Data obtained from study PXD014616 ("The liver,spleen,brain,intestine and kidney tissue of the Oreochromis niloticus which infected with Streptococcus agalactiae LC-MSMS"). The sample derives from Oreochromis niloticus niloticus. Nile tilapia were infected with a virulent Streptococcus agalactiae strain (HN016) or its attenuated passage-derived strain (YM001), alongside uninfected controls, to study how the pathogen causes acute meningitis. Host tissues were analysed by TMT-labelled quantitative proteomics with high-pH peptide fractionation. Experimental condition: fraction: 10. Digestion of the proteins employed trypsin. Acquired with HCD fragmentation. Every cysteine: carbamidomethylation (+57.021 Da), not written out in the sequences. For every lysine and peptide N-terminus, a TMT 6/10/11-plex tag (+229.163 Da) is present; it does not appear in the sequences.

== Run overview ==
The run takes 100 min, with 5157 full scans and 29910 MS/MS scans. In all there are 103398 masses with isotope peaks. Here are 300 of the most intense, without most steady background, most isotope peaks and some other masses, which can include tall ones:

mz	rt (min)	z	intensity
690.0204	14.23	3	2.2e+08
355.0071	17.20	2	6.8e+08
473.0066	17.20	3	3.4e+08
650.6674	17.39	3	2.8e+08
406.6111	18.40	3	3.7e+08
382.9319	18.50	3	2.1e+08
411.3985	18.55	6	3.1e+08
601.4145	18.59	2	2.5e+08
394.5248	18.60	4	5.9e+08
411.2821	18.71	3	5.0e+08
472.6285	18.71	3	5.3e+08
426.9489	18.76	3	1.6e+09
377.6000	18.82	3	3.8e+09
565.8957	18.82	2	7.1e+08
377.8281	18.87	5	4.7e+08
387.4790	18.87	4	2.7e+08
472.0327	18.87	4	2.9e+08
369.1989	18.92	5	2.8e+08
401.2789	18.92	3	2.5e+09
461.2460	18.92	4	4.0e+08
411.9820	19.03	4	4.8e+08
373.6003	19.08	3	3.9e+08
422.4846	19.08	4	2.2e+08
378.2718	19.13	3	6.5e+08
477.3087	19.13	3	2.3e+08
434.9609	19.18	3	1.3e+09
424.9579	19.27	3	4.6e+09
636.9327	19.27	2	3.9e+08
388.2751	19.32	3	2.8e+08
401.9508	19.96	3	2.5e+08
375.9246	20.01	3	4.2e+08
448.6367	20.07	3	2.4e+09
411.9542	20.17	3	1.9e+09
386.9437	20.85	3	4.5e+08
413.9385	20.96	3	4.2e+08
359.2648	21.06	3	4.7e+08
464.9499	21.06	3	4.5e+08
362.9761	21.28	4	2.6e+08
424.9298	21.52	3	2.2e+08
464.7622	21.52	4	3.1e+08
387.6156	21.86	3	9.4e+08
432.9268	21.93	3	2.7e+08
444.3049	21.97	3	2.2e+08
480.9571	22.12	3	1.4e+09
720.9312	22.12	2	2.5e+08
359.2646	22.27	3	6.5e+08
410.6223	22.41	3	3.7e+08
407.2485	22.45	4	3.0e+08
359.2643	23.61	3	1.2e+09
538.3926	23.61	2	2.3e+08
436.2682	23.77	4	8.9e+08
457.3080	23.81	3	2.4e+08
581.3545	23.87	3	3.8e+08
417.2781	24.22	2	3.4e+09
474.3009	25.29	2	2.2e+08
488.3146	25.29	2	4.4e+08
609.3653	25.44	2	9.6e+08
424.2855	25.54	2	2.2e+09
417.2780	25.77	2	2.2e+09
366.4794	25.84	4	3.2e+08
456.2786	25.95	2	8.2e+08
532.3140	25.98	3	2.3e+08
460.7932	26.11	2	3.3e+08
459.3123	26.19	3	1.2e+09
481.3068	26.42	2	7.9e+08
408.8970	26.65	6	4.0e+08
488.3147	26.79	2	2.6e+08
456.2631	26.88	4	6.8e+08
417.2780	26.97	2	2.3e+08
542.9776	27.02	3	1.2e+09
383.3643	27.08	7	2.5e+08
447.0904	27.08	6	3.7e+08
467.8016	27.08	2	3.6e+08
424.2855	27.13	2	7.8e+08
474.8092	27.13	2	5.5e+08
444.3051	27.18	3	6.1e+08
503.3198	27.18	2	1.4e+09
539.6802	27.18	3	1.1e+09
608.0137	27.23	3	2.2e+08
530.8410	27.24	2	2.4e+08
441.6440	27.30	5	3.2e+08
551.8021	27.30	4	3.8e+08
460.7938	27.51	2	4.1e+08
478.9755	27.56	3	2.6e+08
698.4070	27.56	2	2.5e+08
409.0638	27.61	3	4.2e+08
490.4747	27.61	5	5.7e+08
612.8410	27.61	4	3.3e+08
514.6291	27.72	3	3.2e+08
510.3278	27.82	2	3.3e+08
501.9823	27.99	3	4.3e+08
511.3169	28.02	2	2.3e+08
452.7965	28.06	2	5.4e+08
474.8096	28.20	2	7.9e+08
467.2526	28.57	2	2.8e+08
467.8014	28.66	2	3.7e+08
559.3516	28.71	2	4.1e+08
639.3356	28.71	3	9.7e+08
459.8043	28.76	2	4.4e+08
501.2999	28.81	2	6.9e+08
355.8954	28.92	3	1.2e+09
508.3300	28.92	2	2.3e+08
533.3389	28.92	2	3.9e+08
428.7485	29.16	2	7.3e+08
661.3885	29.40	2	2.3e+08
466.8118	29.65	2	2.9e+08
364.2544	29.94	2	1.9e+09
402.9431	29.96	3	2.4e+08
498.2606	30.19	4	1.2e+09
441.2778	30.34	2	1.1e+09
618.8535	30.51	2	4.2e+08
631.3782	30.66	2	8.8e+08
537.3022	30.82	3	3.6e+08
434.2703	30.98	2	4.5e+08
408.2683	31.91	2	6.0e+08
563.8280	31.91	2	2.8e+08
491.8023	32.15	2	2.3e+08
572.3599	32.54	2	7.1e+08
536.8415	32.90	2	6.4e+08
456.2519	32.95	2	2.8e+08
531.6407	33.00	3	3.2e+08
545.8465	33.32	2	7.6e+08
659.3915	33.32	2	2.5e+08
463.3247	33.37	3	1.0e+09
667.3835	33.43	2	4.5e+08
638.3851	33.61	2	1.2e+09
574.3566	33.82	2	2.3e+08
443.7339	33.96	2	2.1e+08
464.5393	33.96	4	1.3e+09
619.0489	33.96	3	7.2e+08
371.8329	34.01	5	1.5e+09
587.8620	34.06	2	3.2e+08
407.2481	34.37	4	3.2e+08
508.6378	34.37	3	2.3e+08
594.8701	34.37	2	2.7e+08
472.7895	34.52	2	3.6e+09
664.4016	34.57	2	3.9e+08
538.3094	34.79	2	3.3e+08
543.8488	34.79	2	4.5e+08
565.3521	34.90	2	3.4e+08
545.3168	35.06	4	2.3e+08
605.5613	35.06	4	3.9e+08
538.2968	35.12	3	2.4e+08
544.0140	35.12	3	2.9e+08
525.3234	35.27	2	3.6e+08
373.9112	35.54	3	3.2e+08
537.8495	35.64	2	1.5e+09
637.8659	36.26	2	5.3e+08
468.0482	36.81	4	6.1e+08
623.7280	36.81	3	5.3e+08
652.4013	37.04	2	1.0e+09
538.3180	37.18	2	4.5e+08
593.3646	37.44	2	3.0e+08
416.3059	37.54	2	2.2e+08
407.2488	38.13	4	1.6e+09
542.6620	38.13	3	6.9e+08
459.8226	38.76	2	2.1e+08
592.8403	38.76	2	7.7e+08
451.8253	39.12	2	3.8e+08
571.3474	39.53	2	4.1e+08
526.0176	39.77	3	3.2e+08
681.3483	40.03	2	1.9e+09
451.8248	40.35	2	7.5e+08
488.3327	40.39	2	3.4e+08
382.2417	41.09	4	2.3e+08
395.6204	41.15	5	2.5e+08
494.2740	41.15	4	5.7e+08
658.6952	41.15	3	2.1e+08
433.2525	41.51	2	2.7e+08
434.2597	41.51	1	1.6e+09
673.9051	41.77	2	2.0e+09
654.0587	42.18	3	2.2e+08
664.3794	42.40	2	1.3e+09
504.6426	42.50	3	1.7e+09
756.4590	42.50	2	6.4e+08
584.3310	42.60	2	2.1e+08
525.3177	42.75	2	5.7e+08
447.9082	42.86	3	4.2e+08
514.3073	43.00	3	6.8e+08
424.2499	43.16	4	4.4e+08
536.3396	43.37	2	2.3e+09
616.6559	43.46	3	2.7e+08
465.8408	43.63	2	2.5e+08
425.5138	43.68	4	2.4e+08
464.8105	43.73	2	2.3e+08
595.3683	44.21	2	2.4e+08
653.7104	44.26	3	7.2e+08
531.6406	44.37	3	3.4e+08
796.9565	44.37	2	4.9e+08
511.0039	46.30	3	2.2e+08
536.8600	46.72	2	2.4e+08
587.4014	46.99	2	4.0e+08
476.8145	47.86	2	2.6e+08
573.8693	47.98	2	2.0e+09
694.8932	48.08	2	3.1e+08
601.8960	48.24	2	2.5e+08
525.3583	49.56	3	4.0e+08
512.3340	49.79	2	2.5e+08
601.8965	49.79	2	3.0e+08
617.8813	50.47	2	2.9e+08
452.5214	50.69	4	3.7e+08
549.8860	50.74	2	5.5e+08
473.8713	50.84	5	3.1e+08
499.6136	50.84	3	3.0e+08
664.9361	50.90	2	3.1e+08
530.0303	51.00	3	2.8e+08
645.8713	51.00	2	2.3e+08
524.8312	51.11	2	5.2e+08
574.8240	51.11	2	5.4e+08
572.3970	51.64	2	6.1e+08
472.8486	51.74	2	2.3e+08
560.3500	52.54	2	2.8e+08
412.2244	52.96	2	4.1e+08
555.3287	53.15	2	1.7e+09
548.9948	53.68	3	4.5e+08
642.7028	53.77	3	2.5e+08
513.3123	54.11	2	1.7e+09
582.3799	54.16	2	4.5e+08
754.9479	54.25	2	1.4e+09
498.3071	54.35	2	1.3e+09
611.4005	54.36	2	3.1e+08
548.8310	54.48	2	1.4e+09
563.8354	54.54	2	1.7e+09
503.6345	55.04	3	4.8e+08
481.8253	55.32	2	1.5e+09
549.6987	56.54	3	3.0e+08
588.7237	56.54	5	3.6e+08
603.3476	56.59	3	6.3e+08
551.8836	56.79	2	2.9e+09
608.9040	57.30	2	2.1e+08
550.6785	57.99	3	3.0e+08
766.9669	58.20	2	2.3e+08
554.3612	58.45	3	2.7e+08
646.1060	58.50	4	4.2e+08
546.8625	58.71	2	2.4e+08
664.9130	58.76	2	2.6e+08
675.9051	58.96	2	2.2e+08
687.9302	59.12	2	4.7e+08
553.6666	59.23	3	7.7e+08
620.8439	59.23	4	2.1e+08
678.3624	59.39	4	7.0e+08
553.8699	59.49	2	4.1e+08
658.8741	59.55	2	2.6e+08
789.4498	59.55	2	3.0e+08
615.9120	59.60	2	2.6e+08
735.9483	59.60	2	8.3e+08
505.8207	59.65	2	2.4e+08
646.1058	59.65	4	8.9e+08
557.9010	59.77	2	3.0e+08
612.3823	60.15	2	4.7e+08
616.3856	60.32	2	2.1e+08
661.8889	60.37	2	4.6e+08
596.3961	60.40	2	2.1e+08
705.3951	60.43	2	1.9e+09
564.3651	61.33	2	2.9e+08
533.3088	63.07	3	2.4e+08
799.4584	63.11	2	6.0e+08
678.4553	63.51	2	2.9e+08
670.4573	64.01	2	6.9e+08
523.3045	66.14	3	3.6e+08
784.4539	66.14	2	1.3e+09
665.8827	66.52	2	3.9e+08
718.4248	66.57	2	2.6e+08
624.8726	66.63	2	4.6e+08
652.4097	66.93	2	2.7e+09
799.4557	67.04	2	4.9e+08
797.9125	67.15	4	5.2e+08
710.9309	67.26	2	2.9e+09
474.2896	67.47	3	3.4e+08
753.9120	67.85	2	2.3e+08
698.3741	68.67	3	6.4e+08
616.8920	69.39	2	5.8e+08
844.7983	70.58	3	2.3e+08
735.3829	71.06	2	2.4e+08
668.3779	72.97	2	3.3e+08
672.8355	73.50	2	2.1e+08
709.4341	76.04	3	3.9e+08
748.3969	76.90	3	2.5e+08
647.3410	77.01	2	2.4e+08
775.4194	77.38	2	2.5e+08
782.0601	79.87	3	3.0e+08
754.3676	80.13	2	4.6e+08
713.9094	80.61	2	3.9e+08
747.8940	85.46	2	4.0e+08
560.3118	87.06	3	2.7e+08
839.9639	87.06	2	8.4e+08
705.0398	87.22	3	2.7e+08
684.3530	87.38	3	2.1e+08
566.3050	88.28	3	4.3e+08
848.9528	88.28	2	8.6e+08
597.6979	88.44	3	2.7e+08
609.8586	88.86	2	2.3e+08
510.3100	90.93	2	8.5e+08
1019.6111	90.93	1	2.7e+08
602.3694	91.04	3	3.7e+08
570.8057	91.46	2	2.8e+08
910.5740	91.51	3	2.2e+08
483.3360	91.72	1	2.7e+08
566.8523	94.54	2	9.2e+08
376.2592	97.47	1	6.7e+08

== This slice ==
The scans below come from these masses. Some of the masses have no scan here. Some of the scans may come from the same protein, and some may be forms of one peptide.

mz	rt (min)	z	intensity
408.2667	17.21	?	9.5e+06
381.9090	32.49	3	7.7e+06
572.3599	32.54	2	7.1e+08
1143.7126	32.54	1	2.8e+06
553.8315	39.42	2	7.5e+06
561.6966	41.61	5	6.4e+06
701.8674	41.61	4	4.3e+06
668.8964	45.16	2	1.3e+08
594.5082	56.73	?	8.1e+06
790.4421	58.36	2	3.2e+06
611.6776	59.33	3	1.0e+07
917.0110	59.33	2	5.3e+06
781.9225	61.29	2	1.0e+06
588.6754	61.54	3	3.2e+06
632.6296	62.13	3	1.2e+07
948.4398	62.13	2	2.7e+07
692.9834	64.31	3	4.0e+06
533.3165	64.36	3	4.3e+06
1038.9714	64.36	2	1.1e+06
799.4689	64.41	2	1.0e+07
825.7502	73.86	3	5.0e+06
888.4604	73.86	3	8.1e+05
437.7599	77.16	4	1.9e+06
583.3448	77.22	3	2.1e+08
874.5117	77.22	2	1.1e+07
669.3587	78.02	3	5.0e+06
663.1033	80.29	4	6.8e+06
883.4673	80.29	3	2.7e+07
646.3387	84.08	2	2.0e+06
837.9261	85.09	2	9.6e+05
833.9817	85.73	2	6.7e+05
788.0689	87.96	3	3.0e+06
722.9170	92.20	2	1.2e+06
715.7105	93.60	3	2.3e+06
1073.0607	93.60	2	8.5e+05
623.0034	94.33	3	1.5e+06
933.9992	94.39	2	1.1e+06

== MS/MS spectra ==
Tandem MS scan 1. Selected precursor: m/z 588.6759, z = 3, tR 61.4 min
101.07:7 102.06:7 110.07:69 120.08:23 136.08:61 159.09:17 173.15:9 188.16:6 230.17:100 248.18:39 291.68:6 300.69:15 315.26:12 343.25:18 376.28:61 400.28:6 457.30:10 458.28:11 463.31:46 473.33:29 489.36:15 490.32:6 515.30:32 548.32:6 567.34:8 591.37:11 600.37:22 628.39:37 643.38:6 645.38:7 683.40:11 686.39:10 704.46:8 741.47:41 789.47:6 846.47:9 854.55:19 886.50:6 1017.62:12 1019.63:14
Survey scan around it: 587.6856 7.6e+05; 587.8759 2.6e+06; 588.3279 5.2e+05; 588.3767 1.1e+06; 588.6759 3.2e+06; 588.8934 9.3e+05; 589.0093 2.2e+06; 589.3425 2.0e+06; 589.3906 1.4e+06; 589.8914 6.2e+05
Interpreted peaks: 110.07 imm H, 136.08 imm Y, 230.17 intact tag, 291.68 y3-H2O++, 300.69 y3++, 376.28 y1, 400.28 b2, 463.31 y2, 515.30 b3, 567.34 prec-CH4SO+++, 600.37 y3, 628.39 b4, 683.40 y4-CH4SO, 741.47 b5, 846.47 y5-CH4SO, 854.55 b6, 1017.62 b7
Candidate sequences: {"VADLLLYM(ox)HSK": "confident"}

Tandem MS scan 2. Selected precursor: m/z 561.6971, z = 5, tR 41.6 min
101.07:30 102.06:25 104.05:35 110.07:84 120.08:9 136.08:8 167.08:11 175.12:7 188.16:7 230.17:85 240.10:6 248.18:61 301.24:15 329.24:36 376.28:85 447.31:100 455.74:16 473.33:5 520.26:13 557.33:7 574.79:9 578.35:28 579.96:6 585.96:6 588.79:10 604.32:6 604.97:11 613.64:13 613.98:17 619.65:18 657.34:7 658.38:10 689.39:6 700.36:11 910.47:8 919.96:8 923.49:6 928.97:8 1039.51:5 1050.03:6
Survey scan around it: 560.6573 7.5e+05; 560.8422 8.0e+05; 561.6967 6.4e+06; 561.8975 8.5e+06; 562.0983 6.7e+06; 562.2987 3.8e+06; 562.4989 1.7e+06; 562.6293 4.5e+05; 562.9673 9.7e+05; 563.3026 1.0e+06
Interpreted peaks: 101.07 imm Q, 102.06 imm E, 104.05 imm M, 110.07 imm H, 230.17 intact tag, 301.24 a1, 329.24 b1, 376.28 y1, 447.31 y2, 455.74 b6++, 520.26 b7++, 557.33 b3, 578.35 y3, 585.96 b13+++, 588.79 b8++, 619.65 b14+++, 657.34 b15+++, 658.38 b4, 689.39 y4-NH3, 700.36 b16+++, 910.47 b6, 919.96 b14-H2O++, 928.97 b14++, 1039.51 b7, 1050.03 b16++
Candidate sequences: {"VPMTHDEHPRPQTTLEQMAK": "confident"}

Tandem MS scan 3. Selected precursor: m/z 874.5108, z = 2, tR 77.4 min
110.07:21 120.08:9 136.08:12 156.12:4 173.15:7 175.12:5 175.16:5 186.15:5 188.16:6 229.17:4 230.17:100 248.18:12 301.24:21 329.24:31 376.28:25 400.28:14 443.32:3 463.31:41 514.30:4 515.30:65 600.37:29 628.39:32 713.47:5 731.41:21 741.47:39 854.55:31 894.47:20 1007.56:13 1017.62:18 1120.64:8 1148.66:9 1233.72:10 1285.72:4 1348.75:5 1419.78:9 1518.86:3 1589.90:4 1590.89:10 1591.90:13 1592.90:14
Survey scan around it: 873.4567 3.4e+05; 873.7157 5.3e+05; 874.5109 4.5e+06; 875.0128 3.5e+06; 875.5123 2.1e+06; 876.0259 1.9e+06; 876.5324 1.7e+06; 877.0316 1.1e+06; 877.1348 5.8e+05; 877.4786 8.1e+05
Relative to scan 1, the neutral mass is about 16.00 Da lighter. The peaks in common include scan 1's b3, b4, b5, b6, b7, y1, y2 and y3.
Interpreted peaks: 110.07 imm H, 136.08 imm Y, 230.17 intact tag, 301.24 a1, 329.24 b1, 376.28 y1, 400.28 b2, 463.31 y2, 515.30 b3, 600.37 y3, 628.39 b4, 713.47 a5, 731.41 y4, 741.47 b5, 854.55 b6, 894.47 y5, 1007.56 y6, 1017.62 b7, 1120.64 y7, 1148.66 b8, 1233.72 y8, 1285.72 b9, 1348.75 y9, 1419.78 y10
Candidate sequences: {"VADLLLYMHSK": "confident"}

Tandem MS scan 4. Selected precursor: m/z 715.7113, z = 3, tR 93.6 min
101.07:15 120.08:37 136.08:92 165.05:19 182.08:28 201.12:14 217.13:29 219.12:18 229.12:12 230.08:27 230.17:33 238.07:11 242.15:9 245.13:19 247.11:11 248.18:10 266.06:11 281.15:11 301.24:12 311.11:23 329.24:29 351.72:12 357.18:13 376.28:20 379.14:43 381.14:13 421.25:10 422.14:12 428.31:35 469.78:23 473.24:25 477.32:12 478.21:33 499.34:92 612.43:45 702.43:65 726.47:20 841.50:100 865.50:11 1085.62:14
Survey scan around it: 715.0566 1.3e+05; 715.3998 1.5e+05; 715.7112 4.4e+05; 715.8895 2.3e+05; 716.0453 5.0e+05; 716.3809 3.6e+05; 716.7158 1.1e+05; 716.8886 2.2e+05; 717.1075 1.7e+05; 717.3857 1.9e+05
Interpreted peaks: 101.07 imm Q, 120.08 imm F, 136.08 imm Y, 182.08 y1, 201.12 ID-CO internal, 217.13 PF-CO internal, 219.12 M(ox)V-CO internal, 229.12 ID internal, 230.17 intact tag, 242.15 LQ internal, 245.13 PF internal, 247.11 M(ox)V internal, 281.15 y2, 301.24 a1, 311.11 YM(ox) internal, 329.24 b1, 357.18 DLQ internal, 428.31 b2, 473.24 DPFI internal, 499.34 b3, 612.43 b4, 726.47 b5, 841.50 b6, 1085.62 b8
Candidate sequences: {"VVAINDPFIDLQYM(ox)VY": "confident"}

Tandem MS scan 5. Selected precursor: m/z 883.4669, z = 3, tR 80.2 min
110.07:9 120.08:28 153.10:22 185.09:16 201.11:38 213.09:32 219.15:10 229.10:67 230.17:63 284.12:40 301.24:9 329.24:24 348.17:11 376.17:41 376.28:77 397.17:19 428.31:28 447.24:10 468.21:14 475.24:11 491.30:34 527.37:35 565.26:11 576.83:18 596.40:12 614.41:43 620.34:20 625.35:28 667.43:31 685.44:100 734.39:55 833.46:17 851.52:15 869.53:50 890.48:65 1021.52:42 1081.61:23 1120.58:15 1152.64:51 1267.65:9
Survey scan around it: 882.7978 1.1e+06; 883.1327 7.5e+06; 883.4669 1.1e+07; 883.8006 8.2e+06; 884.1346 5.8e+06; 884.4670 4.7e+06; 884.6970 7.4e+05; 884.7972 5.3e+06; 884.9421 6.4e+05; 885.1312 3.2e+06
Interpreted peaks: 120.08 imm F, 185.09 PS internal, 201.11 PM-CO internal, 213.09 PD internal, 229.10 PM internal, 230.17 intact tag, 284.12 PDA internal, 301.24 a1, 329.24 b1, 376.17 PMF internal, 376.28 y1, 397.17 PSPD internal, 428.31 b2, 468.21 PSPDA internal, 475.24 PMFV internal, 491.30 y2, 527.37 b3, 565.26 PSPDAP internal, 596.40 b4-H2O, 614.41 b4, 620.34 y3, 667.43 b5-H2O, 685.44 b5, 734.39 y4, 833.46 y5, 851.52 b7-H2O, 869.53 b7, 890.48 y6, 1021.52 y7, 1081.61 b9, 1120.58 y8, 1152.64 b10, 1267.65 y9
Candidate sequences: {"VVVSAPSPDAPMFVMGVNEDK selected as M+1": "confident"}

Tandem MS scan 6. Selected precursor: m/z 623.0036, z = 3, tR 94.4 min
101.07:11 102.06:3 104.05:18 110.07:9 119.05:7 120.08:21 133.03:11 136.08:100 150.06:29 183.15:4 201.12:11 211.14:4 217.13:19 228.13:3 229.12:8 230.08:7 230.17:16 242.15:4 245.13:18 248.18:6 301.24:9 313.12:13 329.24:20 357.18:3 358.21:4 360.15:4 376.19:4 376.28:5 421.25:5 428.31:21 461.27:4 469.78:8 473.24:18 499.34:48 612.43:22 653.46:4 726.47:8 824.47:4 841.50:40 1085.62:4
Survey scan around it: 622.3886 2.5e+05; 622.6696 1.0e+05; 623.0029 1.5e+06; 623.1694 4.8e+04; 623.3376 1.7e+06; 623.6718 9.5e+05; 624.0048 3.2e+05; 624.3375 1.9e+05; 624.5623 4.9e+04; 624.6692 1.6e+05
Against scan 4, the neutral mass is about 278.12 Da lighter. Recurring here: scan 4's b1, b2, b3, b4, b5, b6 and b8.
Interpreted peaks: 101.07 imm Q, 104.05 imm M, 120.08 imm F, 136.08 imm Y, 150.06 y1, 201.12 ID-CO internal, 217.13 PF-CO internal, 228.13 IN internal, 229.12 ID internal, 230.08 ND internal, 230.17 intact tag, 242.15 LQ internal, 245.13 PF internal, 301.24 a1, 313.12 y2, 329.24 b1, 357.18 DLQ internal, 358.21 PFI internal, 360.15 DPF internal, 376.19 FID internal, 428.31 b2, 473.24 DPFI internal, 499.34 b3, 612.43 b4, 726.47 b5, 824.47 b6-NH3, 841.50 b6, 1085.62 b8
Candidate sequences: {"VVAINDPFIDLQYM": "confident"}

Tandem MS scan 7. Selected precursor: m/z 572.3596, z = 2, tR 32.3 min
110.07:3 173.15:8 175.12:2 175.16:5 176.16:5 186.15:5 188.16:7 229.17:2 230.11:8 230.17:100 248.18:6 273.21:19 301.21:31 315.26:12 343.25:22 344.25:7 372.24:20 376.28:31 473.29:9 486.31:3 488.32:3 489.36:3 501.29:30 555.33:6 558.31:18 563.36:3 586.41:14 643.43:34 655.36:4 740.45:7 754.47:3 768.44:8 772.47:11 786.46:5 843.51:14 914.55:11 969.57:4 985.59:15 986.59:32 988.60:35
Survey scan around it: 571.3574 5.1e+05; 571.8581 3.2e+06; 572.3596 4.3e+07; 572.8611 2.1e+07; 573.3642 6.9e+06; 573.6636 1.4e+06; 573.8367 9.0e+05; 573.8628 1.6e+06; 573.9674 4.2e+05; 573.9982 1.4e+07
Interpreted peaks: 230.17 intact tag, 273.21 a1, 301.21 b1, 344.25 a2, 372.24 b2, 376.28 y1, 473.29 a3, 489.36 y2, 501.29 b3, 558.31 b4, 563.36 prec-H2O++, 586.41 y3, 643.43 y4, 655.36 b5, 740.45 a6, 754.47 y5-H2O, 768.44 b6, 772.47 y5, 843.51 y6
Candidate sequences: {"AAEGPLK": "confident"}

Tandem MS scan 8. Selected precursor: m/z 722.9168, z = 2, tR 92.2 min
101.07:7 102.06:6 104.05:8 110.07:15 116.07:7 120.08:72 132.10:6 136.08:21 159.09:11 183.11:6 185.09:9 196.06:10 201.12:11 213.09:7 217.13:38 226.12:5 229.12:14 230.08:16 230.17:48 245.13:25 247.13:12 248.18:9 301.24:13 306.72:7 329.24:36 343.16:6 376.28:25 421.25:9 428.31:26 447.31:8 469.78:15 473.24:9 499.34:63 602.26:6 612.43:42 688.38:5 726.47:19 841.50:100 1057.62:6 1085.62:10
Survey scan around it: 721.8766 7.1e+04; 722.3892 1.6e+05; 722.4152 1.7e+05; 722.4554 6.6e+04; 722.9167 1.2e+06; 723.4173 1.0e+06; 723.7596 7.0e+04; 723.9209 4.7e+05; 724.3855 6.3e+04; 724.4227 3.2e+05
Relative to scan 6, the neutral mass is about 422.17 Da lighter. Shared peaks include scan 6's b1, b2, b3, b4, b5, b6 and b8.
Interpreted peaks: 120.08 imm F, 132.10 y1, 185.09 DP-CO internal, 213.09 DP internal, 217.13 PF-CO internal, 229.12 y2-H2O, 230.08 ND internal, 230.17 intact tag, 245.13 PF internal, 247.13 y2, 301.24 a1, 329.24 b1, 343.16 IND internal, 428.31 b2, 473.24 DPFI internal, 499.34 b3, 612.43 b4, 726.47 b5, 841.50 b6, 1057.62 a8, 1085.62 b8
Candidate sequences: {"VVAINDPFIDL": "confident"}

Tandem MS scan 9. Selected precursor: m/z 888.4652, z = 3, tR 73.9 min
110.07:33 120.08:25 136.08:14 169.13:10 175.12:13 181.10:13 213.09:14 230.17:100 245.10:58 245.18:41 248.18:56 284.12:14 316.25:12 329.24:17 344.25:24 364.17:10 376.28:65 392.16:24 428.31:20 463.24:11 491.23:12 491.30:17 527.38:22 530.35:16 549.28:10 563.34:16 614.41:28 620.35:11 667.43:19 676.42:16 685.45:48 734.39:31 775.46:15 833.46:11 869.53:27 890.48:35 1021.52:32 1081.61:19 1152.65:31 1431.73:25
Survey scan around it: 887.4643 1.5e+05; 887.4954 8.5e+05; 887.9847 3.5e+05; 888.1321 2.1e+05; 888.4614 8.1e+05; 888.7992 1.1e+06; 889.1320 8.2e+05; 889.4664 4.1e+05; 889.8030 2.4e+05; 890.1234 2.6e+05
Interpreted peaks: 120.08 imm F, 213.09 PD internal, 230.17 intact tag, 245.10 PM(ox) internal, 284.12 PDA internal, 329.24 b1, 376.28 y1, 392.16 PM(ox)F internal, 428.31 b2, 491.23 PM(ox)FV internal, 491.30 y2, 527.38 b3, 614.41 b4, 620.35 y3, 667.43 b5-H2O, 685.45 b5, 734.39 y4, 833.46 y5, 869.53 b7, 890.48 y6, 1021.52 y7, 1081.61 b9, 1152.65 b10
Candidate sequences: {"VVVSAPSPDAPM(ox)FVMGVNEDK": "fairly confident"}

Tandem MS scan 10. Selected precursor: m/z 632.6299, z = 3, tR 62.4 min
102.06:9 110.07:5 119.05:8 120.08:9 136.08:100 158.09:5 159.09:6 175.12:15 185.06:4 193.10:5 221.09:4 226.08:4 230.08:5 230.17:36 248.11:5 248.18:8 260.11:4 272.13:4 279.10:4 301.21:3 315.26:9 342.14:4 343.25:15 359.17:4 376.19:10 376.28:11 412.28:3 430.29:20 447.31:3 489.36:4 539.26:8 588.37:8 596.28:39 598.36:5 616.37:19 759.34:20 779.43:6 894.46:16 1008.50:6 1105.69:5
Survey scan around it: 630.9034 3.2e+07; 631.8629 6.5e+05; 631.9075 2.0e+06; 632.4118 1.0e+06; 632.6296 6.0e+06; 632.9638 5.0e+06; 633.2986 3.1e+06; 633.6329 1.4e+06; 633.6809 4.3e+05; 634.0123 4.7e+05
Interpreted peaks: 102.06 imm E, 136.08 imm Y, 158.09 y1-NH3, 159.09 imm W, 175.12 y1, 193.10 YG-CO internal, 221.09 YG internal, 230.08 DN internal, 230.17 intact tag, 272.13 y2-NH3, 279.10 YD internal, 315.26 a1, 343.25 b1, 359.17 y3-NH3, 376.19 y3, 412.28 b2-H2O, 430.29 b2, 539.26 y4, 588.37 a3, 596.28 y5, 598.36 b3-H2O, 616.37 b3, 759.34 y6, 779.43 b4, 894.46 b5, 1008.50 b6
Candidate sequences: {"ISWYDNEYGYSNR": "confident"}

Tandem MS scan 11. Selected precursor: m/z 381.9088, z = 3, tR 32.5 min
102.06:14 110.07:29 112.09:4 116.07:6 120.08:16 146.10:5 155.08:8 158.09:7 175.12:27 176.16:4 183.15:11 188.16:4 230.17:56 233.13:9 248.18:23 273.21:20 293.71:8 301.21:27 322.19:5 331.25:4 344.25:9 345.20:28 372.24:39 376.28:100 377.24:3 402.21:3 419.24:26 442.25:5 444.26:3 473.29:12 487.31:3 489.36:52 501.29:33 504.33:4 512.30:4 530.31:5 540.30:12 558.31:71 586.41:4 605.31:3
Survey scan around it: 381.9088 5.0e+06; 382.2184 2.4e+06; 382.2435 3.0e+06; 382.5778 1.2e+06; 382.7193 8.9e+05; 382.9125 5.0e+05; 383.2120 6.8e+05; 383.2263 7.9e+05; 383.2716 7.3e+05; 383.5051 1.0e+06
The same neutral mass as scan 7, at another charge and at about the same time. Shared peaks include that scan's b1, b2, b3, b4, y1, y2 and y3.
Interpreted peaks: 102.06 imm E, 155.08 GP internal, 230.17 intact tag, 273.21 a1, 293.71 y3++, 301.21 b1, 344.25 a2, 372.24 b2, 376.28 y1, 473.29 a3, 489.36 y2, 501.29 b3, 530.31 a4, 540.30 b4-H2O, 558.31 b4, 586.41 y3
Candidate sequences: {"AAEGPLK": "confident"}

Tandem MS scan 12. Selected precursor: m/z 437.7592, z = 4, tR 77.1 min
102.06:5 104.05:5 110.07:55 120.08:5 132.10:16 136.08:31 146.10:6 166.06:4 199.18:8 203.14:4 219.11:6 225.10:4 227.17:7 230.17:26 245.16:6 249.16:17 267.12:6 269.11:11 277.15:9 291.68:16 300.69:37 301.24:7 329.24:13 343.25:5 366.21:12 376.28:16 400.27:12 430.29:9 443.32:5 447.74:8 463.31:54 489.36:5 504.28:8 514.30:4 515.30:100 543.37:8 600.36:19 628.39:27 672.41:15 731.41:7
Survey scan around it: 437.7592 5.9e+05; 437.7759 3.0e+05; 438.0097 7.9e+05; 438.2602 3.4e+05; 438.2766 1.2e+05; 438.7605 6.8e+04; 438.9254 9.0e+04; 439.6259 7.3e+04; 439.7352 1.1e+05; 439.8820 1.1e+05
The same neutral mass as scan 3, in a different charge state and at about the same time. Recurring here: that scan's b1, b2, b3, b4, y1, y2, y3 and y4.
Interpreted peaks: 104.05 imm M, 110.07 imm H, 136.08 imm Y, 199.18 LL-CO internal, 225.10 HS internal, 227.17 LL internal, 230.17 intact tag, 249.16 LY-CO internal, 269.11 MH internal, 277.15 LY internal, 291.68 y3-H2O++, 300.69 y3++, 301.24 a1, 329.24 b1, 366.21 y4++, 376.28 y1, 400.27 b2, 447.74 y5++, 463.31 y2, 504.28 y6++, 515.30 b3, 600.36 y3, 628.39 b4, 731.41 y4
Candidate sequences: {"VADLLLYMHSK": "confident"}

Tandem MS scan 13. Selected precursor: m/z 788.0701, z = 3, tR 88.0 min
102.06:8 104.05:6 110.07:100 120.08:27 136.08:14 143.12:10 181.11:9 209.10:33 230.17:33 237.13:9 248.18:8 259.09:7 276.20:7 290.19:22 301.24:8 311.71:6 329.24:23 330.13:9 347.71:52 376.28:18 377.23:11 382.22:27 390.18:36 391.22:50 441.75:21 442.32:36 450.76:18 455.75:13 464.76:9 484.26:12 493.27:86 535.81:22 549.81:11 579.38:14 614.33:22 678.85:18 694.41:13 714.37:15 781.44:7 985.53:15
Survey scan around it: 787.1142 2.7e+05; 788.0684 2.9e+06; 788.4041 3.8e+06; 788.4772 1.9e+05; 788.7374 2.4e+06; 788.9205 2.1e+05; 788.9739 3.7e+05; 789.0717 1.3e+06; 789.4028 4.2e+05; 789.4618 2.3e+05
Interpreted peaks: 102.06 imm E, 104.05 imm M, 110.07 imm H, 120.08 imm F, 136.08 imm Y, 181.11 HA-CO internal, 209.10 HA internal, 230.17 intact tag, 237.13 VH internal, 259.09 EE internal, 290.19 b3++, 301.24 a1, 329.24 b1, 330.13 EEA internal, 347.71 b4++, 382.22 b5-H2O++, 390.18 y3, 391.22 b5++, 442.32 b2, 455.75 b6-H2O++, 464.76 b6++, 484.26 b7-H2O++, 493.27 b7++, 549.81 b8++, 579.38 b3, 614.33 b9++, 678.85 b10++, 694.41 b4, 714.37 b11++, 781.44 b5, 985.53 b7
Candidate sequences: {"VIHDSFGIEEALMTTVHAY": "confident"}

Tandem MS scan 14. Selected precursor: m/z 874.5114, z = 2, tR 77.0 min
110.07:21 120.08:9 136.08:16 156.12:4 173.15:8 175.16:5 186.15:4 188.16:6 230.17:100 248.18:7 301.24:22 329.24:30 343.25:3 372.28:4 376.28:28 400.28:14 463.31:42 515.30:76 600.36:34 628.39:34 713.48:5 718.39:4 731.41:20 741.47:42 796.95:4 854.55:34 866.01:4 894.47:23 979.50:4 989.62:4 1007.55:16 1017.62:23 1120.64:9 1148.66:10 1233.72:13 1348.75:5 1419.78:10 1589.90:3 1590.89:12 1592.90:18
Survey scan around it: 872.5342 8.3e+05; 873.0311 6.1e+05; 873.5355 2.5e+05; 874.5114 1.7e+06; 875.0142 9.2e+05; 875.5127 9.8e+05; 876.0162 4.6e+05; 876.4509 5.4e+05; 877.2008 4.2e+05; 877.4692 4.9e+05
Same neutral mass as scan 12, at another charge and at about the same time. Shared peaks include scan 12's b1, b2, b3, b4, y1, y2, y3 and y4.
Interpreted peaks: 110.07 imm H, 136.08 imm Y, 230.17 intact tag, 301.24 a1, 329.24 b1, 372.28 a2, 376.28 y1, 400.28 b2, 463.31 y2, 515.30 b3, 600.36 y3, 628.39 b4, 713.48 a5, 731.41 y4, 741.47 b5, 854.55 b6, 894.47 y5, 989.62 a7, 1007.55 y6, 1017.62 b7, 1120.64 y7, 1148.66 b8, 1233.72 y8, 1348.75 y9, 1419.78 y10
Candidate sequences: {"VADLLLYMHSK": "confident"}

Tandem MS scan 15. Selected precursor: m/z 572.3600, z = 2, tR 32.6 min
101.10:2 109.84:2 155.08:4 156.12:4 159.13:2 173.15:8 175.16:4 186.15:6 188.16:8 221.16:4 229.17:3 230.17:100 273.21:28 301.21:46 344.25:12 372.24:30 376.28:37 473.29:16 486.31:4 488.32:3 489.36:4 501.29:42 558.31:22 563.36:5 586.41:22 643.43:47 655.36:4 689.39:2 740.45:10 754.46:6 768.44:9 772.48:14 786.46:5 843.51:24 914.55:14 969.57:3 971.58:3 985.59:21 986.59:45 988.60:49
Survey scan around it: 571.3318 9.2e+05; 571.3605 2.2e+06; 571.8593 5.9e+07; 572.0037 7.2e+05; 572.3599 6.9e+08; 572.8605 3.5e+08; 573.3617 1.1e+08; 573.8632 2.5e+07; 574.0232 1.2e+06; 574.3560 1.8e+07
The same precursor as scan 7 and at about the same time. Shared peaks include scan 7's b5, b6, y1, y2, y3, y4, y5 and y6.
Interpreted peaks: 155.08 GP internal, 230.17 intact tag, 273.21 a1, 301.21 b1, 344.25 a2, 372.24 b2, 376.28 y1, 473.29 a3, 489.36 y2, 501.29 b3, 558.31 b4, 563.36 prec-H2O++, 586.41 y3, 643.43 y4, 655.36 b5, 740.45 a6, 754.46 y5-H2O, 768.44 b6, 772.48 y5, 843.51 y6
Candidate sequences: {"AAEGPLK": "confident"}

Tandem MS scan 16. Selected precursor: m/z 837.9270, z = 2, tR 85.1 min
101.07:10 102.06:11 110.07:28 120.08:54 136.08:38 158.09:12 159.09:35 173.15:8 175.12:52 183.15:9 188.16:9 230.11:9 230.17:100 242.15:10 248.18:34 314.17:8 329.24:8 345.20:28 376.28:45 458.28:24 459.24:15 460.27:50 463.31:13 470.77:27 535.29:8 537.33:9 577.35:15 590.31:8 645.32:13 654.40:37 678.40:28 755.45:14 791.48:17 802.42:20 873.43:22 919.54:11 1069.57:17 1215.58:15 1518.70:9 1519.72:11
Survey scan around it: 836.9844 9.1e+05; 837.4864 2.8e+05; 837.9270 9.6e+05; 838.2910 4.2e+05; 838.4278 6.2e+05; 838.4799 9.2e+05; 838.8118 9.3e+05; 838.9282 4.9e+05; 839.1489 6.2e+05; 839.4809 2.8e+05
Interpreted peaks: 158.09 y1-NH3, 159.09 imm W, 175.12 y1, 230.17 intact tag, 345.20 b1, 459.24 b2, 460.27 y3, 645.32 b3, 802.42 y6, 873.43 b5, 1215.58 b8
Candidate sequences: {"DNWLDNIDWVR": "confident"}

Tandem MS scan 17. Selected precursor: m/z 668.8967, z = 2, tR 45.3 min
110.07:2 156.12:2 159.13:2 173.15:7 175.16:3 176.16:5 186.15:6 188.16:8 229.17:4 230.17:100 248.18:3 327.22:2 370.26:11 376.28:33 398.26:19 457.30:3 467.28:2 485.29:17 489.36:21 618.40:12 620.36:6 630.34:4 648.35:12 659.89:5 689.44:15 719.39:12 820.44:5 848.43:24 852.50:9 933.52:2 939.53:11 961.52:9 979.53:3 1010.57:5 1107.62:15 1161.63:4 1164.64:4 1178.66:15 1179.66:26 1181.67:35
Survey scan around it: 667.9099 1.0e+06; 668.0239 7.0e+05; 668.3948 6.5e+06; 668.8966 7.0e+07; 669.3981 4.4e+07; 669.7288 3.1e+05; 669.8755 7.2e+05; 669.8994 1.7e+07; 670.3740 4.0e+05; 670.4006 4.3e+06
Interpreted peaks: 230.17 intact tag, 327.22 b1, 370.26 a2, 376.28 y1, 398.26 b2, 457.30 a3, 467.28 b3-H2O, 485.29 b3, 489.36 y2, 618.40 y3, 620.36 a4, 630.34 b4-H2O, 648.35 b4, 659.89 prec-H2O++, 689.44 y4, 719.39 b5, 820.44 a6, 848.43 b6, 852.50 y5, 933.52 a7, 939.53 y6, 961.52 b7, 1010.57 y7
Candidate sequences: {"PASYAEIK": "confident"}

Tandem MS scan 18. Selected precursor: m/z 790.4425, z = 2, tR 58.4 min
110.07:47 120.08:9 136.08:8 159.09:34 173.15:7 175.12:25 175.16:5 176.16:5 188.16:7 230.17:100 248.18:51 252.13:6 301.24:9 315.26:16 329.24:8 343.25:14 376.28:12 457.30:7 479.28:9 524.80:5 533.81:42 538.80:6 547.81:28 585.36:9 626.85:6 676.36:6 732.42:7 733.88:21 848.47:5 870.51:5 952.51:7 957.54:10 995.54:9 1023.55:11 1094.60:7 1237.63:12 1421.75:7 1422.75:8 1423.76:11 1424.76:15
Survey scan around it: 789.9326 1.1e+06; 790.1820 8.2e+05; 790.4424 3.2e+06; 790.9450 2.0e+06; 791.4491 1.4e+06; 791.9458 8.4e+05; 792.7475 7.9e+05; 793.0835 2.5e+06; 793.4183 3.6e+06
Interpreted peaks: 120.08 imm F, 136.08 imm Y, 175.12 y1, 230.17 intact tag, 315.26 a1, 343.25 b1, 457.30 b2, 585.36 b3, 732.42 b4, 848.47 y8, 952.51 b6, 995.54 y9, 1023.55 b7, 1237.63 y11
Candidate sequences: {"INQFYGAPTAIR": "confident"}

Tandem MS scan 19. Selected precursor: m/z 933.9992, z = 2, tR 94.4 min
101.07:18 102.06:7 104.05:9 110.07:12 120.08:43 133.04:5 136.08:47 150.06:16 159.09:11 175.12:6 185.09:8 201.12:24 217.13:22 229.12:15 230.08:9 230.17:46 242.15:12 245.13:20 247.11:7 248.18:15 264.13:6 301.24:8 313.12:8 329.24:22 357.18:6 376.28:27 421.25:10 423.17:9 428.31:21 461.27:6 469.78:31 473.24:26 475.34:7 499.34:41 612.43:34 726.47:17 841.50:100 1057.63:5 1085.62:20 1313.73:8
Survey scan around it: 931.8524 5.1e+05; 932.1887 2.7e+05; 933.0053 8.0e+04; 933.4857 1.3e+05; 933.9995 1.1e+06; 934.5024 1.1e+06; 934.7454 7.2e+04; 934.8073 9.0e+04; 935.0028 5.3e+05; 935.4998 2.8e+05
The same neutral mass as scan 6, in a different charge state and at about the same time. Recurring here: that scan's b2, b3, b4, b5, b6, b8, y1 and y2.
Interpreted peaks: 101.07 imm Q, 104.05 imm M, 120.08 imm F, 136.08 imm Y, 150.06 y1, 201.12 ID-CO internal, 217.13 PF-CO internal, 229.12 ID internal, 230.08 ND internal, 230.17 intact tag, 242.15 LQ internal, 245.13 PF internal, 301.24 a1, 313.12 y2, 329.24 b1, 357.18 DLQ internal, 423.17 y3-H2O, 428.31 b2, 473.24 DPFI internal, 499.34 b3, 612.43 b4, 726.47 b5, 841.50 b6, 1057.63 a8, 1085.62 b8, 1313.73 b10
Candidate sequences: {"VVAINDPFIDLQYM": "confident"}

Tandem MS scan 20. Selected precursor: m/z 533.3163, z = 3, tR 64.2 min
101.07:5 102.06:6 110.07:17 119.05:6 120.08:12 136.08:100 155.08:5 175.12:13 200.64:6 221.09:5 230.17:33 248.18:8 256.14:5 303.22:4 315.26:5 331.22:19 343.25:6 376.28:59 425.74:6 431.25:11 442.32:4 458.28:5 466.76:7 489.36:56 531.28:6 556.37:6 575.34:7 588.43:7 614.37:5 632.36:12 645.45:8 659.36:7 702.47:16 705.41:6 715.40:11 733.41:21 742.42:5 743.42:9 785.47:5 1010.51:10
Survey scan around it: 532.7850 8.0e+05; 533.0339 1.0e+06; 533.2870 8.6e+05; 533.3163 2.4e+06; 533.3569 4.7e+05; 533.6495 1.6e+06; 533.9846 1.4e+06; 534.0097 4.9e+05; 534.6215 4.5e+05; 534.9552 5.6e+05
Interpreted peaks: 120.08 imm F, 136.08 imm Y, 221.09 YG internal, 230.17 intact tag, 303.22 a1, 331.22 b1, 376.28 y1, 489.36 y2, 575.34 b3, 588.43 y3, 632.36 b4, 645.45 y4, 702.47 y5, 705.41 a5, 715.40 b5-H2O, 733.41 b5, 1010.51 b8
Candidate sequences: {"TPFGTYGGVLK": "confident"}

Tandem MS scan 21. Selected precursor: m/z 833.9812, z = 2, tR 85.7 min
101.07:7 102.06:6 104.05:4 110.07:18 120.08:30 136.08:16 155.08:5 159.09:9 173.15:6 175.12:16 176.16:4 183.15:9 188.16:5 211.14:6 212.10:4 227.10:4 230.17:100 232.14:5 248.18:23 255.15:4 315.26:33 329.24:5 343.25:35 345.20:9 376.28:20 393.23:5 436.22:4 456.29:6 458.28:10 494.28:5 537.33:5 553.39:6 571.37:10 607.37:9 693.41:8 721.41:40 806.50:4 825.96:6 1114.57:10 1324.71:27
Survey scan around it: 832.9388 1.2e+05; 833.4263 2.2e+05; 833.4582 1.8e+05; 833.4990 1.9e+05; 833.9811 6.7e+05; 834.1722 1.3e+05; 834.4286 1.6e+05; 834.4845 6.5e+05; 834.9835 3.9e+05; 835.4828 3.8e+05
Interpreted peaks: 102.06 imm E, 104.05 imm M, 120.08 imm F, 175.12 y1, 230.17 intact tag, 255.15 y2-NH3, 315.26 a1, 343.25 b1, 456.29 y4, 553.39 b3, 1114.57 y10, 1324.71 y12
Candidate sequences: {"IPLPGPMFEALPR": "leaning"}

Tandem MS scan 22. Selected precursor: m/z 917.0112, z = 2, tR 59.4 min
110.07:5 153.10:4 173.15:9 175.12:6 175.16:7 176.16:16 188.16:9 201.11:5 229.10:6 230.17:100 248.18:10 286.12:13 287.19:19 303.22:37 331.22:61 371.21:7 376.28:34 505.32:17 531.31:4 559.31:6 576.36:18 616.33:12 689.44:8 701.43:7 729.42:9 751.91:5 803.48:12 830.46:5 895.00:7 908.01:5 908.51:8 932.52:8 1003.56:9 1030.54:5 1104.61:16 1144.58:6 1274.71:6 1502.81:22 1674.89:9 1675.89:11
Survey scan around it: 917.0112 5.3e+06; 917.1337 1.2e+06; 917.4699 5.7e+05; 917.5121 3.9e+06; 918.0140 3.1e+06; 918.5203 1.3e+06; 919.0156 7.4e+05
Interpreted peaks: 201.11 PM-CO internal, 229.10 PM internal, 230.17 intact tag, 286.12 PMG internal, 303.22 a1, 331.22 b1, 376.28 y1, 505.32 y2, 531.31 a3, 559.31 b3, 576.36 y3, 616.33 b4, 689.44 y4, 701.43 a5, 729.42 b5, 751.91 y12++, 803.48 y5, 830.46 b6, 908.01 prec-H2O++, 908.51 prec-NH3++, 932.52 y6, 1003.56 y7, 1030.54 b8, 1104.61 y8, 1144.58 b9, 1274.71 y10, 1502.81 y12
Candidate sequences: {"TPMGITAENLAEK": "confident"}

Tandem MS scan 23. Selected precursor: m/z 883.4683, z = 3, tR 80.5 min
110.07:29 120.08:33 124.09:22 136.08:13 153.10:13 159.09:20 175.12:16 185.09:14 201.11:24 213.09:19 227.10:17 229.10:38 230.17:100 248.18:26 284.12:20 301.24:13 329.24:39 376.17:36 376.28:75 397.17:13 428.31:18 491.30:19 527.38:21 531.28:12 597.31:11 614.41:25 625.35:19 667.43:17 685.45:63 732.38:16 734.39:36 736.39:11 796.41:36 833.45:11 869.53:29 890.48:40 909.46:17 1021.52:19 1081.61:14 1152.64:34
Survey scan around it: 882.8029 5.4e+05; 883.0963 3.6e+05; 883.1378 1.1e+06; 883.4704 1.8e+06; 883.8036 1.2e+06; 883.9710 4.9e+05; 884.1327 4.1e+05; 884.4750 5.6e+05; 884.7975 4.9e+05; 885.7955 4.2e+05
Interpreted peaks: 120.08 imm F, 185.09 PS internal, 201.11 PM-CO internal, 213.09 PD internal, 229.10 PM internal, 230.17 intact tag, 284.12 PDA internal, 301.24 a1, 329.24 b1, 376.17 PMF internal, 376.28 y1, 397.17 PSPD internal, 428.31 b2, 491.30 y2, 527.38 b3, 614.41 b4, 667.43 b5-H2O, 685.45 b5, 734.39 y4, 833.45 y5, 869.53 b7, 890.48 y6, 1021.52 y7, 1081.61 b9, 1152.64 b10
Candidate sequences: {"VVVSAPSPDAPMFVMGVNEDK selected as M+1": "confident"}

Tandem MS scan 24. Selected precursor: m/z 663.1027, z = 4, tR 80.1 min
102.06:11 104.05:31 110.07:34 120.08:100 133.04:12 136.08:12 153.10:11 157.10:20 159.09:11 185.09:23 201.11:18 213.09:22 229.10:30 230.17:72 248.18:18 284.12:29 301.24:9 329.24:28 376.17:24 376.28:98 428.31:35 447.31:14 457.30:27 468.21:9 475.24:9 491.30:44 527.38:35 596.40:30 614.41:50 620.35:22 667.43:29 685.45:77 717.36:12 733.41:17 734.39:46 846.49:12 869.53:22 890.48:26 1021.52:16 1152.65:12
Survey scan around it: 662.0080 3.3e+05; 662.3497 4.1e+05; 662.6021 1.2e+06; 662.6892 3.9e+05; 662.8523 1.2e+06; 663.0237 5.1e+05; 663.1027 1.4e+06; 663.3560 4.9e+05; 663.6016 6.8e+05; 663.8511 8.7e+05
Interpreted peaks: 102.06 imm E, 104.05 imm M, 120.08 imm F, 157.10 GV internal, 185.09 PS internal, 201.11 PM-CO internal, 213.09 PD internal, 229.10 PM internal, 230.17 intact tag, 284.12 PDA internal, 301.24 a1, 329.24 b1, 376.17 PMF internal, 376.28 y1, 428.31 b2, 468.21 PSPDA internal, 475.24 PMFV internal, 491.30 y2, 527.38 b3, 596.40 b4-H2O, 614.41 b4, 620.35 y3, 667.43 b5-H2O, 685.45 b5, 717.36 y4-NH3, 734.39 y4, 869.53 b7, 890.48 y6, 1021.52 y7, 1152.65 b10
Candidate sequences: {"VVVSAPSPDAPMFVMGVNEDK selected as M+2": "confident"}

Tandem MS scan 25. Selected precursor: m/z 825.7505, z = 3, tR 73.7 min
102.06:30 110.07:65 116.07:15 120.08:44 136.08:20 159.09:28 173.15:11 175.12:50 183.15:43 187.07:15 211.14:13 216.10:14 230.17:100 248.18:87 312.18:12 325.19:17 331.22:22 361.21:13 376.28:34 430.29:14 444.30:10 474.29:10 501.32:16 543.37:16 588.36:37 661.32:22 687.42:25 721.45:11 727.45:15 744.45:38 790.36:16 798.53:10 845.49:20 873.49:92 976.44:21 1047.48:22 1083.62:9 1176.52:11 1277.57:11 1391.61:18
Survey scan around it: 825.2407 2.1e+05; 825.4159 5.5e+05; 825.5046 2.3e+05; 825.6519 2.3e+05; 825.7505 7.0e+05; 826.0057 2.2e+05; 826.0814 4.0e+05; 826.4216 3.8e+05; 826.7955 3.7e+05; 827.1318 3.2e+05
Interpreted peaks: 102.06 imm E, 110.07 imm H, 136.08 imm Y, 159.09 imm W, 175.12 y1, 183.15 PI-CO internal, 187.07 GE internal, 211.14 PI internal, 216.10 NT internal, 230.17 intact tag, 312.18 y2, 325.19 PIN internal, 331.22 b1, 444.30 b2, 501.32 b3, 588.36 b4, 661.32 y4, 687.42 b5, 744.45 b6, 790.36 y5, 845.49 a7, 873.49 b7, 976.44 y6, 1047.48 y7, 1083.62 b9, 1176.52 y8, 1277.57 y9, 1391.61 y10
Candidate sequences: {"TLGSVGEPINTEAWEWYHR selected as M+1": "confident"}

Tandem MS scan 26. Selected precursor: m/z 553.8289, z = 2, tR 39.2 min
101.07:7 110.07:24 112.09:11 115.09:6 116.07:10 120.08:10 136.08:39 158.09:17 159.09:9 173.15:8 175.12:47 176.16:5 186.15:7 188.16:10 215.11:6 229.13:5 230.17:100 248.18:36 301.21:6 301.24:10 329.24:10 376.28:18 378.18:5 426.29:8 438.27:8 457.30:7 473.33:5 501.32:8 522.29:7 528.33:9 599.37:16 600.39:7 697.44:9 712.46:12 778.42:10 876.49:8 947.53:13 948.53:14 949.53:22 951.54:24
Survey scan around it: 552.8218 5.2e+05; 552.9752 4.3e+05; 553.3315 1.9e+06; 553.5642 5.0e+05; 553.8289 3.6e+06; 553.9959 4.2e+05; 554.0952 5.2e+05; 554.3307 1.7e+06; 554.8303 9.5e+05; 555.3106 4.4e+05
Interpreted peaks: 101.07 imm Q, 112.09 imm R-NH3, 136.08 imm Y, 158.09 y1-NH3, 175.12 y1, 215.11 y2-NH3, 230.17 intact tag, 301.24 a1, 329.24 b1, 378.18 y3-NH3, 457.30 b2, 528.33 b3, 599.37 b4, 712.46 b5, 778.42 y7
Candidate sequences: {"VQAALYGR": "confident"}

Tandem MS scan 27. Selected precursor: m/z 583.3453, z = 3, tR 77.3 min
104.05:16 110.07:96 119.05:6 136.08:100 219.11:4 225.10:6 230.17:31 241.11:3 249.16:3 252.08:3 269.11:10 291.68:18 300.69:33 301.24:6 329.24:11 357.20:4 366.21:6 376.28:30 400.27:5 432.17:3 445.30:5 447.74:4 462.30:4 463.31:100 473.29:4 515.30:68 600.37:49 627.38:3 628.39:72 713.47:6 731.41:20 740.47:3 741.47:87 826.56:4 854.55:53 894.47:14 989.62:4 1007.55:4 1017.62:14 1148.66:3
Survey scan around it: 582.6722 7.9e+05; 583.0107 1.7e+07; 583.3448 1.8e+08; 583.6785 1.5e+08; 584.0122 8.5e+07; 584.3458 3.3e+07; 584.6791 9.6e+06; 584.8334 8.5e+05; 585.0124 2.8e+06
Same neutral mass as scan 14, at another charge and at about the same time. Recurring here: scan 14's b7, b8, y1, y2, y3, y4, y5 and y6.
Interpreted peaks: 104.05 imm M, 110.07 imm H, 136.08 imm Y, 225.10 HS internal, 230.17 intact tag, 241.11 MH-CO internal, 269.11 MH internal, 291.68 y3-H2O++, 300.69 y3++, 301.24 a1, 329.24 b1, 357.20 y4-H2O++, 366.21 y4++, 376.28 y1, 400.27 b2, 432.17 YMH internal, 445.30 y2-H2O, 447.74 y5++, 463.31 y2, 515.30 b3, 600.37 y3, 628.39 b4, 713.47 a5, 731.41 y4, 741.47 b5, 826.56 a6, 854.55 b6, 894.47 y5, 989.62 a7, 1007.55 y6, 1017.62 b7, 1148.66 b8
Candidate sequences: {"VADLLLYMHSK": "confident"}

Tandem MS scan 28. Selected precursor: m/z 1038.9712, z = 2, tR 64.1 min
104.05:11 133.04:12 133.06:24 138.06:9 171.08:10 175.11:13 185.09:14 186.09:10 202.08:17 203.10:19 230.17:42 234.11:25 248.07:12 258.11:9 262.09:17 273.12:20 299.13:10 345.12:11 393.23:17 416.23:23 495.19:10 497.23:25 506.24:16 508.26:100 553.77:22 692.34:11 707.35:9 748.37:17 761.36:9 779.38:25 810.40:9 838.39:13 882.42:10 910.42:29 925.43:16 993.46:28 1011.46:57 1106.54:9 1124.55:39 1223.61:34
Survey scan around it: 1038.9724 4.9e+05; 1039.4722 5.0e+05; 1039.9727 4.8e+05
Interpreted peaks: 104.05 imm M, 133.04 imm C(cam), 133.06 y1, 175.11 TT-CO internal, 185.09 PS internal, 186.09 NA internal, 202.08 SN internal, 203.10 TT internal, 230.17 intact tag, 234.11 y2, 248.07 SC internal, 262.09 CT internal, 273.12 SNA internal, 393.23 b1, 495.19 y4, 508.26 b2, 692.34 b4, 761.36 b5-H2O, 779.38 b5, 882.42 a6, 910.42 b6, 993.46 b7-H2O, 1011.46 b7, 1106.54 b8-H2O, 1124.55 b8, 1223.61 b9
Candidate sequences: {"YDPSSMTIVSNASCTTN": "confident"}

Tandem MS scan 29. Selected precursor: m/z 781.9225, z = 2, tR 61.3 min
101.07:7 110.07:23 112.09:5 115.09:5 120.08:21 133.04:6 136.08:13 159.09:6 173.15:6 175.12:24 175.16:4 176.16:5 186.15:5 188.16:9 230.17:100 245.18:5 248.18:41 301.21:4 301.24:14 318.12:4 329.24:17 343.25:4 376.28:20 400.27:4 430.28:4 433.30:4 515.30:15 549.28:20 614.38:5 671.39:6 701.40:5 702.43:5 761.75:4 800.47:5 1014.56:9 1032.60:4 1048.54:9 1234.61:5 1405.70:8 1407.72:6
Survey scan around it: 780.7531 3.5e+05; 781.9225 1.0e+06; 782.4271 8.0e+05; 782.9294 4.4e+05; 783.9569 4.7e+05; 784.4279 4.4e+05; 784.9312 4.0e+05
Interpreted peaks: 112.09 imm R-NH3, 133.04 imm C(cam), 175.12 y1, 230.17 intact tag, 301.24 a1, 318.12 y2-NH3, 329.24 b1, 400.27 b2, 515.30 b3, 549.28 y4, 614.38 b4, 701.40 b5, 800.47 b6, 1014.56 b8, 1048.54 y9, 1234.61 y11
Candidate sequences: {"VADVSVVDLTCR": "confident"}

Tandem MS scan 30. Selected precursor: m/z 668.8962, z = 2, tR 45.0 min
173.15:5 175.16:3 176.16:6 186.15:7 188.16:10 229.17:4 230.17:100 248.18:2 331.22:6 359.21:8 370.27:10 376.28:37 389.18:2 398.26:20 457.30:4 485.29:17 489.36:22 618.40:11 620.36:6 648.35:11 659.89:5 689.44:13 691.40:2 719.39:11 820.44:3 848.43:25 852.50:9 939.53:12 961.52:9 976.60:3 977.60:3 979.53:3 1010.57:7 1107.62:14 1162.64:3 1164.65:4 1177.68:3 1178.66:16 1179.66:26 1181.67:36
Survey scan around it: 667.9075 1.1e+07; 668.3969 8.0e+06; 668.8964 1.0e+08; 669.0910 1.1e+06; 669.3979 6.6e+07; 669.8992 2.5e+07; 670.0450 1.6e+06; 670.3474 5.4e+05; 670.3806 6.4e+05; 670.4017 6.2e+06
Same precursor as scan 17 and at about the same time. Shared peaks include scan 17's b7, y1, y2, y3, y4, y5, y6 and y7.
Interpreted peaks: 230.17 intact tag, 370.27 a2, 376.28 y1, 398.26 b2, 457.30 a3, 485.29 b3, 489.36 y2, 618.40 y3, 620.36 a4, 648.35 b4, 659.89 prec-H2O++, 689.44 y4, 691.40 a5, 719.39 b5, 820.44 a6, 848.43 b6, 852.50 y5, 939.53 y6, 961.52 b7, 1010.57 y7
Candidate sequences: {"PASYAEIK": "confident"}

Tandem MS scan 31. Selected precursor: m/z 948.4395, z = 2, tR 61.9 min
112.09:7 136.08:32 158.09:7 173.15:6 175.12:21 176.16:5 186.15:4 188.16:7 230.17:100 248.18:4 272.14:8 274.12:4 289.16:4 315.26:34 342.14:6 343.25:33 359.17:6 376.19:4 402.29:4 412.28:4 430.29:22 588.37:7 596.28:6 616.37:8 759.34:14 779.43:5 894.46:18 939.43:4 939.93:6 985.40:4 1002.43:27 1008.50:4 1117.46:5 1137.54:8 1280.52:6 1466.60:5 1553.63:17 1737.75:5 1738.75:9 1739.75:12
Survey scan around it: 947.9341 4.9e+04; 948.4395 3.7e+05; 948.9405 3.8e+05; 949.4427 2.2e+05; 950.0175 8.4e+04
Same neutral mass as scan 10, in a different charge state and at about the same time. Shared peaks include that scan's b3, b4, b5, b6, y1, y3, y5 and y6.
Interpreted peaks: 112.09 imm R-NH3, 136.08 imm Y, 158.09 y1-NH3, 175.12 y1, 230.17 intact tag, 272.14 y2-NH3, 274.12 SW internal, 289.16 y2, 315.26 a1, 343.25 b1, 359.17 y3-NH3, 376.19 y3, 402.29 a2, 412.28 b2-H2O, 430.29 b2, 588.37 a3, 596.28 y5, 616.37 b3, 759.34 y6, 779.43 b4, 894.46 b5, 939.43 prec-H2O++, 939.93 prec-NH3++, 985.40 y8-NH3, 1002.43 y8, 1008.50 b6, 1117.46 y9, 1137.54 b7, 1280.52 y10, 1466.60 y11, 1553.63 y12
Candidate sequences: {"ISWYDNEYGYSNR": "confident"}

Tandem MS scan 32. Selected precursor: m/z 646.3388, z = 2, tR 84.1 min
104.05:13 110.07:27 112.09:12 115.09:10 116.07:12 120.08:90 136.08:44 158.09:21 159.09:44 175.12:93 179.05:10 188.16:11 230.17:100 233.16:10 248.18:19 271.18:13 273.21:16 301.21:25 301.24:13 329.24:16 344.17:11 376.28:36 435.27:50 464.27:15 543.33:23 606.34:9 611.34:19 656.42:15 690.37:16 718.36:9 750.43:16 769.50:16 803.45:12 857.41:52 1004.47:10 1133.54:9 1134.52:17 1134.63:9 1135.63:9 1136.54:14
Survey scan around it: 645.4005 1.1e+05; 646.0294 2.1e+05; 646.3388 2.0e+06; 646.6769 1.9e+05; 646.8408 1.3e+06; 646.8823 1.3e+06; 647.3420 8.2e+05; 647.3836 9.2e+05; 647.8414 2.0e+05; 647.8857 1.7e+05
Interpreted peaks: 104.05 imm M, 112.09 imm R-NH3, 120.08 imm F, 136.08 imm Y, 158.09 y1-NH3, 175.12 y1, 230.17 intact tag, 271.18 y2-NH3, 273.21 a1, 301.21 b1, 435.27 y3, 464.27 b2, 611.34 b3, 857.41 b5, 1004.47 b6
Candidate sequences: {"AYFMDFLR": "confident"}
Another precursor seems to contribute: VVDLLYWR, 2+, precursor 646.88. Ions: 543.33 b3, 656.42 b4, 750.43 y5, 769.50 b5

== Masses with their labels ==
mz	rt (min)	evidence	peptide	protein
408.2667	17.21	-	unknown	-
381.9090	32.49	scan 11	AAEGPLK	GAPDHS
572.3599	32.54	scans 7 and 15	AAEGPLK	GAPDHS
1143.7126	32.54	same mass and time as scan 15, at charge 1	AAEGPLK	GAPDHS
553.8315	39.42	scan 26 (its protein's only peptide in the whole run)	VQAALYGR	L-rhamnose-binding lectin SML (I3JHM8) (rests on one peptide)
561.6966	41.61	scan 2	VPMTHDEHPRPQTTLEQMAK	ACAA2
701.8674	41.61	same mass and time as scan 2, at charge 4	VPMTHDEHPRPQTTLEQMAK	ACAA2
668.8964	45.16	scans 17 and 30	PASYAEIK	GAPDHS
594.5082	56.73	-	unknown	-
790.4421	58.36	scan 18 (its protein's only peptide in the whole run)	INQFYGAPTAIR	Acetyl-coenzyme A synthetase (A0A669D9B5) (rests on one peptide)
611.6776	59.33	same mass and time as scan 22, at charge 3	TPMGITAENLAEK	ACAA2
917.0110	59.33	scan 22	TPMGITAENLAEK	ACAA2
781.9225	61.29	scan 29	VADVSVVDLTCR	GAPDHS
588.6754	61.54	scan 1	VADLLLYM(ox)HSK	GAPDHS
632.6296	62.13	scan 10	ISWYDNEYGYSNR	GAPDHS
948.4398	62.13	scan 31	ISWYDNEYGYSNR	GAPDHS
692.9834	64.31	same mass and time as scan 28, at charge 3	YDPSSMTIVSNASCTTN	GAPDHS
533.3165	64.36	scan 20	TPFGTYGGVLK	ACAA2
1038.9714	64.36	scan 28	YDPSSMTIVSNASCTTN	GAPDHS
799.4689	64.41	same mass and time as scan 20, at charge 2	TPFGTYGGVLK	ACAA2
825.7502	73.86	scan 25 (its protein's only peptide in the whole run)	TLGSVGEPINTEAWEWYHR selected as M+1	Acetyl-coenzyme A synthetase (A0A669D9B5) (rests on one peptide)
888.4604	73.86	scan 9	VVVSAPSPDAPM(ox)FVMGVNEDK	GAPDHS
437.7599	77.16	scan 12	VADLLLYMHSK	GAPDHS
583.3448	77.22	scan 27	VADLLLYMHSK	GAPDHS
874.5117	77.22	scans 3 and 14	VADLLLYMHSK	GAPDHS
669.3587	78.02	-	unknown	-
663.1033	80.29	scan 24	VVVSAPSPDAPMFVMGVNEDK selected as M+2	GAPDHS
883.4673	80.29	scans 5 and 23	VVVSAPSPDAPMFVMGVNEDK selected as M+1	GAPDHS
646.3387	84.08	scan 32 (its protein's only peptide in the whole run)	AYFMDFLR	IGBP1C (rests on one peptide)
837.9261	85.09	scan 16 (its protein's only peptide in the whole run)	DNWLDNIDWVR	cd2bp2 (rests on one peptide)
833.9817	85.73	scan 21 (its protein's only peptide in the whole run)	IPLPGPMFEALPR (uncertain)	INPP4A, if the peptide is right (rests on one peptide)
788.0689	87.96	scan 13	VIHDSFGIEEALMTTVHAY	GAPDHS
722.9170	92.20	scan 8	VVAINDPFIDL	GAPDHS
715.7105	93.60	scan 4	VVAINDPFIDLQYM(ox)VY	GAPDHS
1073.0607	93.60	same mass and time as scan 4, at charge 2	VVAINDPFIDLQYM(ox)VY	GAPDHS
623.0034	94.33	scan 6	VVAINDPFIDLQYM	GAPDHS
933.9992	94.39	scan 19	VVAINDPFIDLQYM	GAPDHS

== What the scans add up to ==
- Scans 1, 3, 4, 5, 6, 7, 8, 9, 10, 11, 12, 13, 14, 15, 17, 19, 23, 24, 27, 28, 29, 30 and 31: 11 peptides of Glyceraldehyde-3-phosphate dehydrogenase (GAPDHS, A0A669F4W8). These scans cover residues 69-84, 158-195, 203-221, 277-288, 292-299, 305-311 and 351-374 of its 375 residues.
- Scans 2, 20 and 22: 3 peptides of Acetyl-CoA acyltransferase 2 (ACAA2, A0A669BQU6). These scans cover residues 23-33, 167-179 and 223-242 of its 404 residues.
- Scans 18 and 25: 2 peptides of Acetyl-coenzyme A synthetase (LOC100712210, A0A669D9B5). These scans cover residues 378-389 and 409-427 of its 685 residues.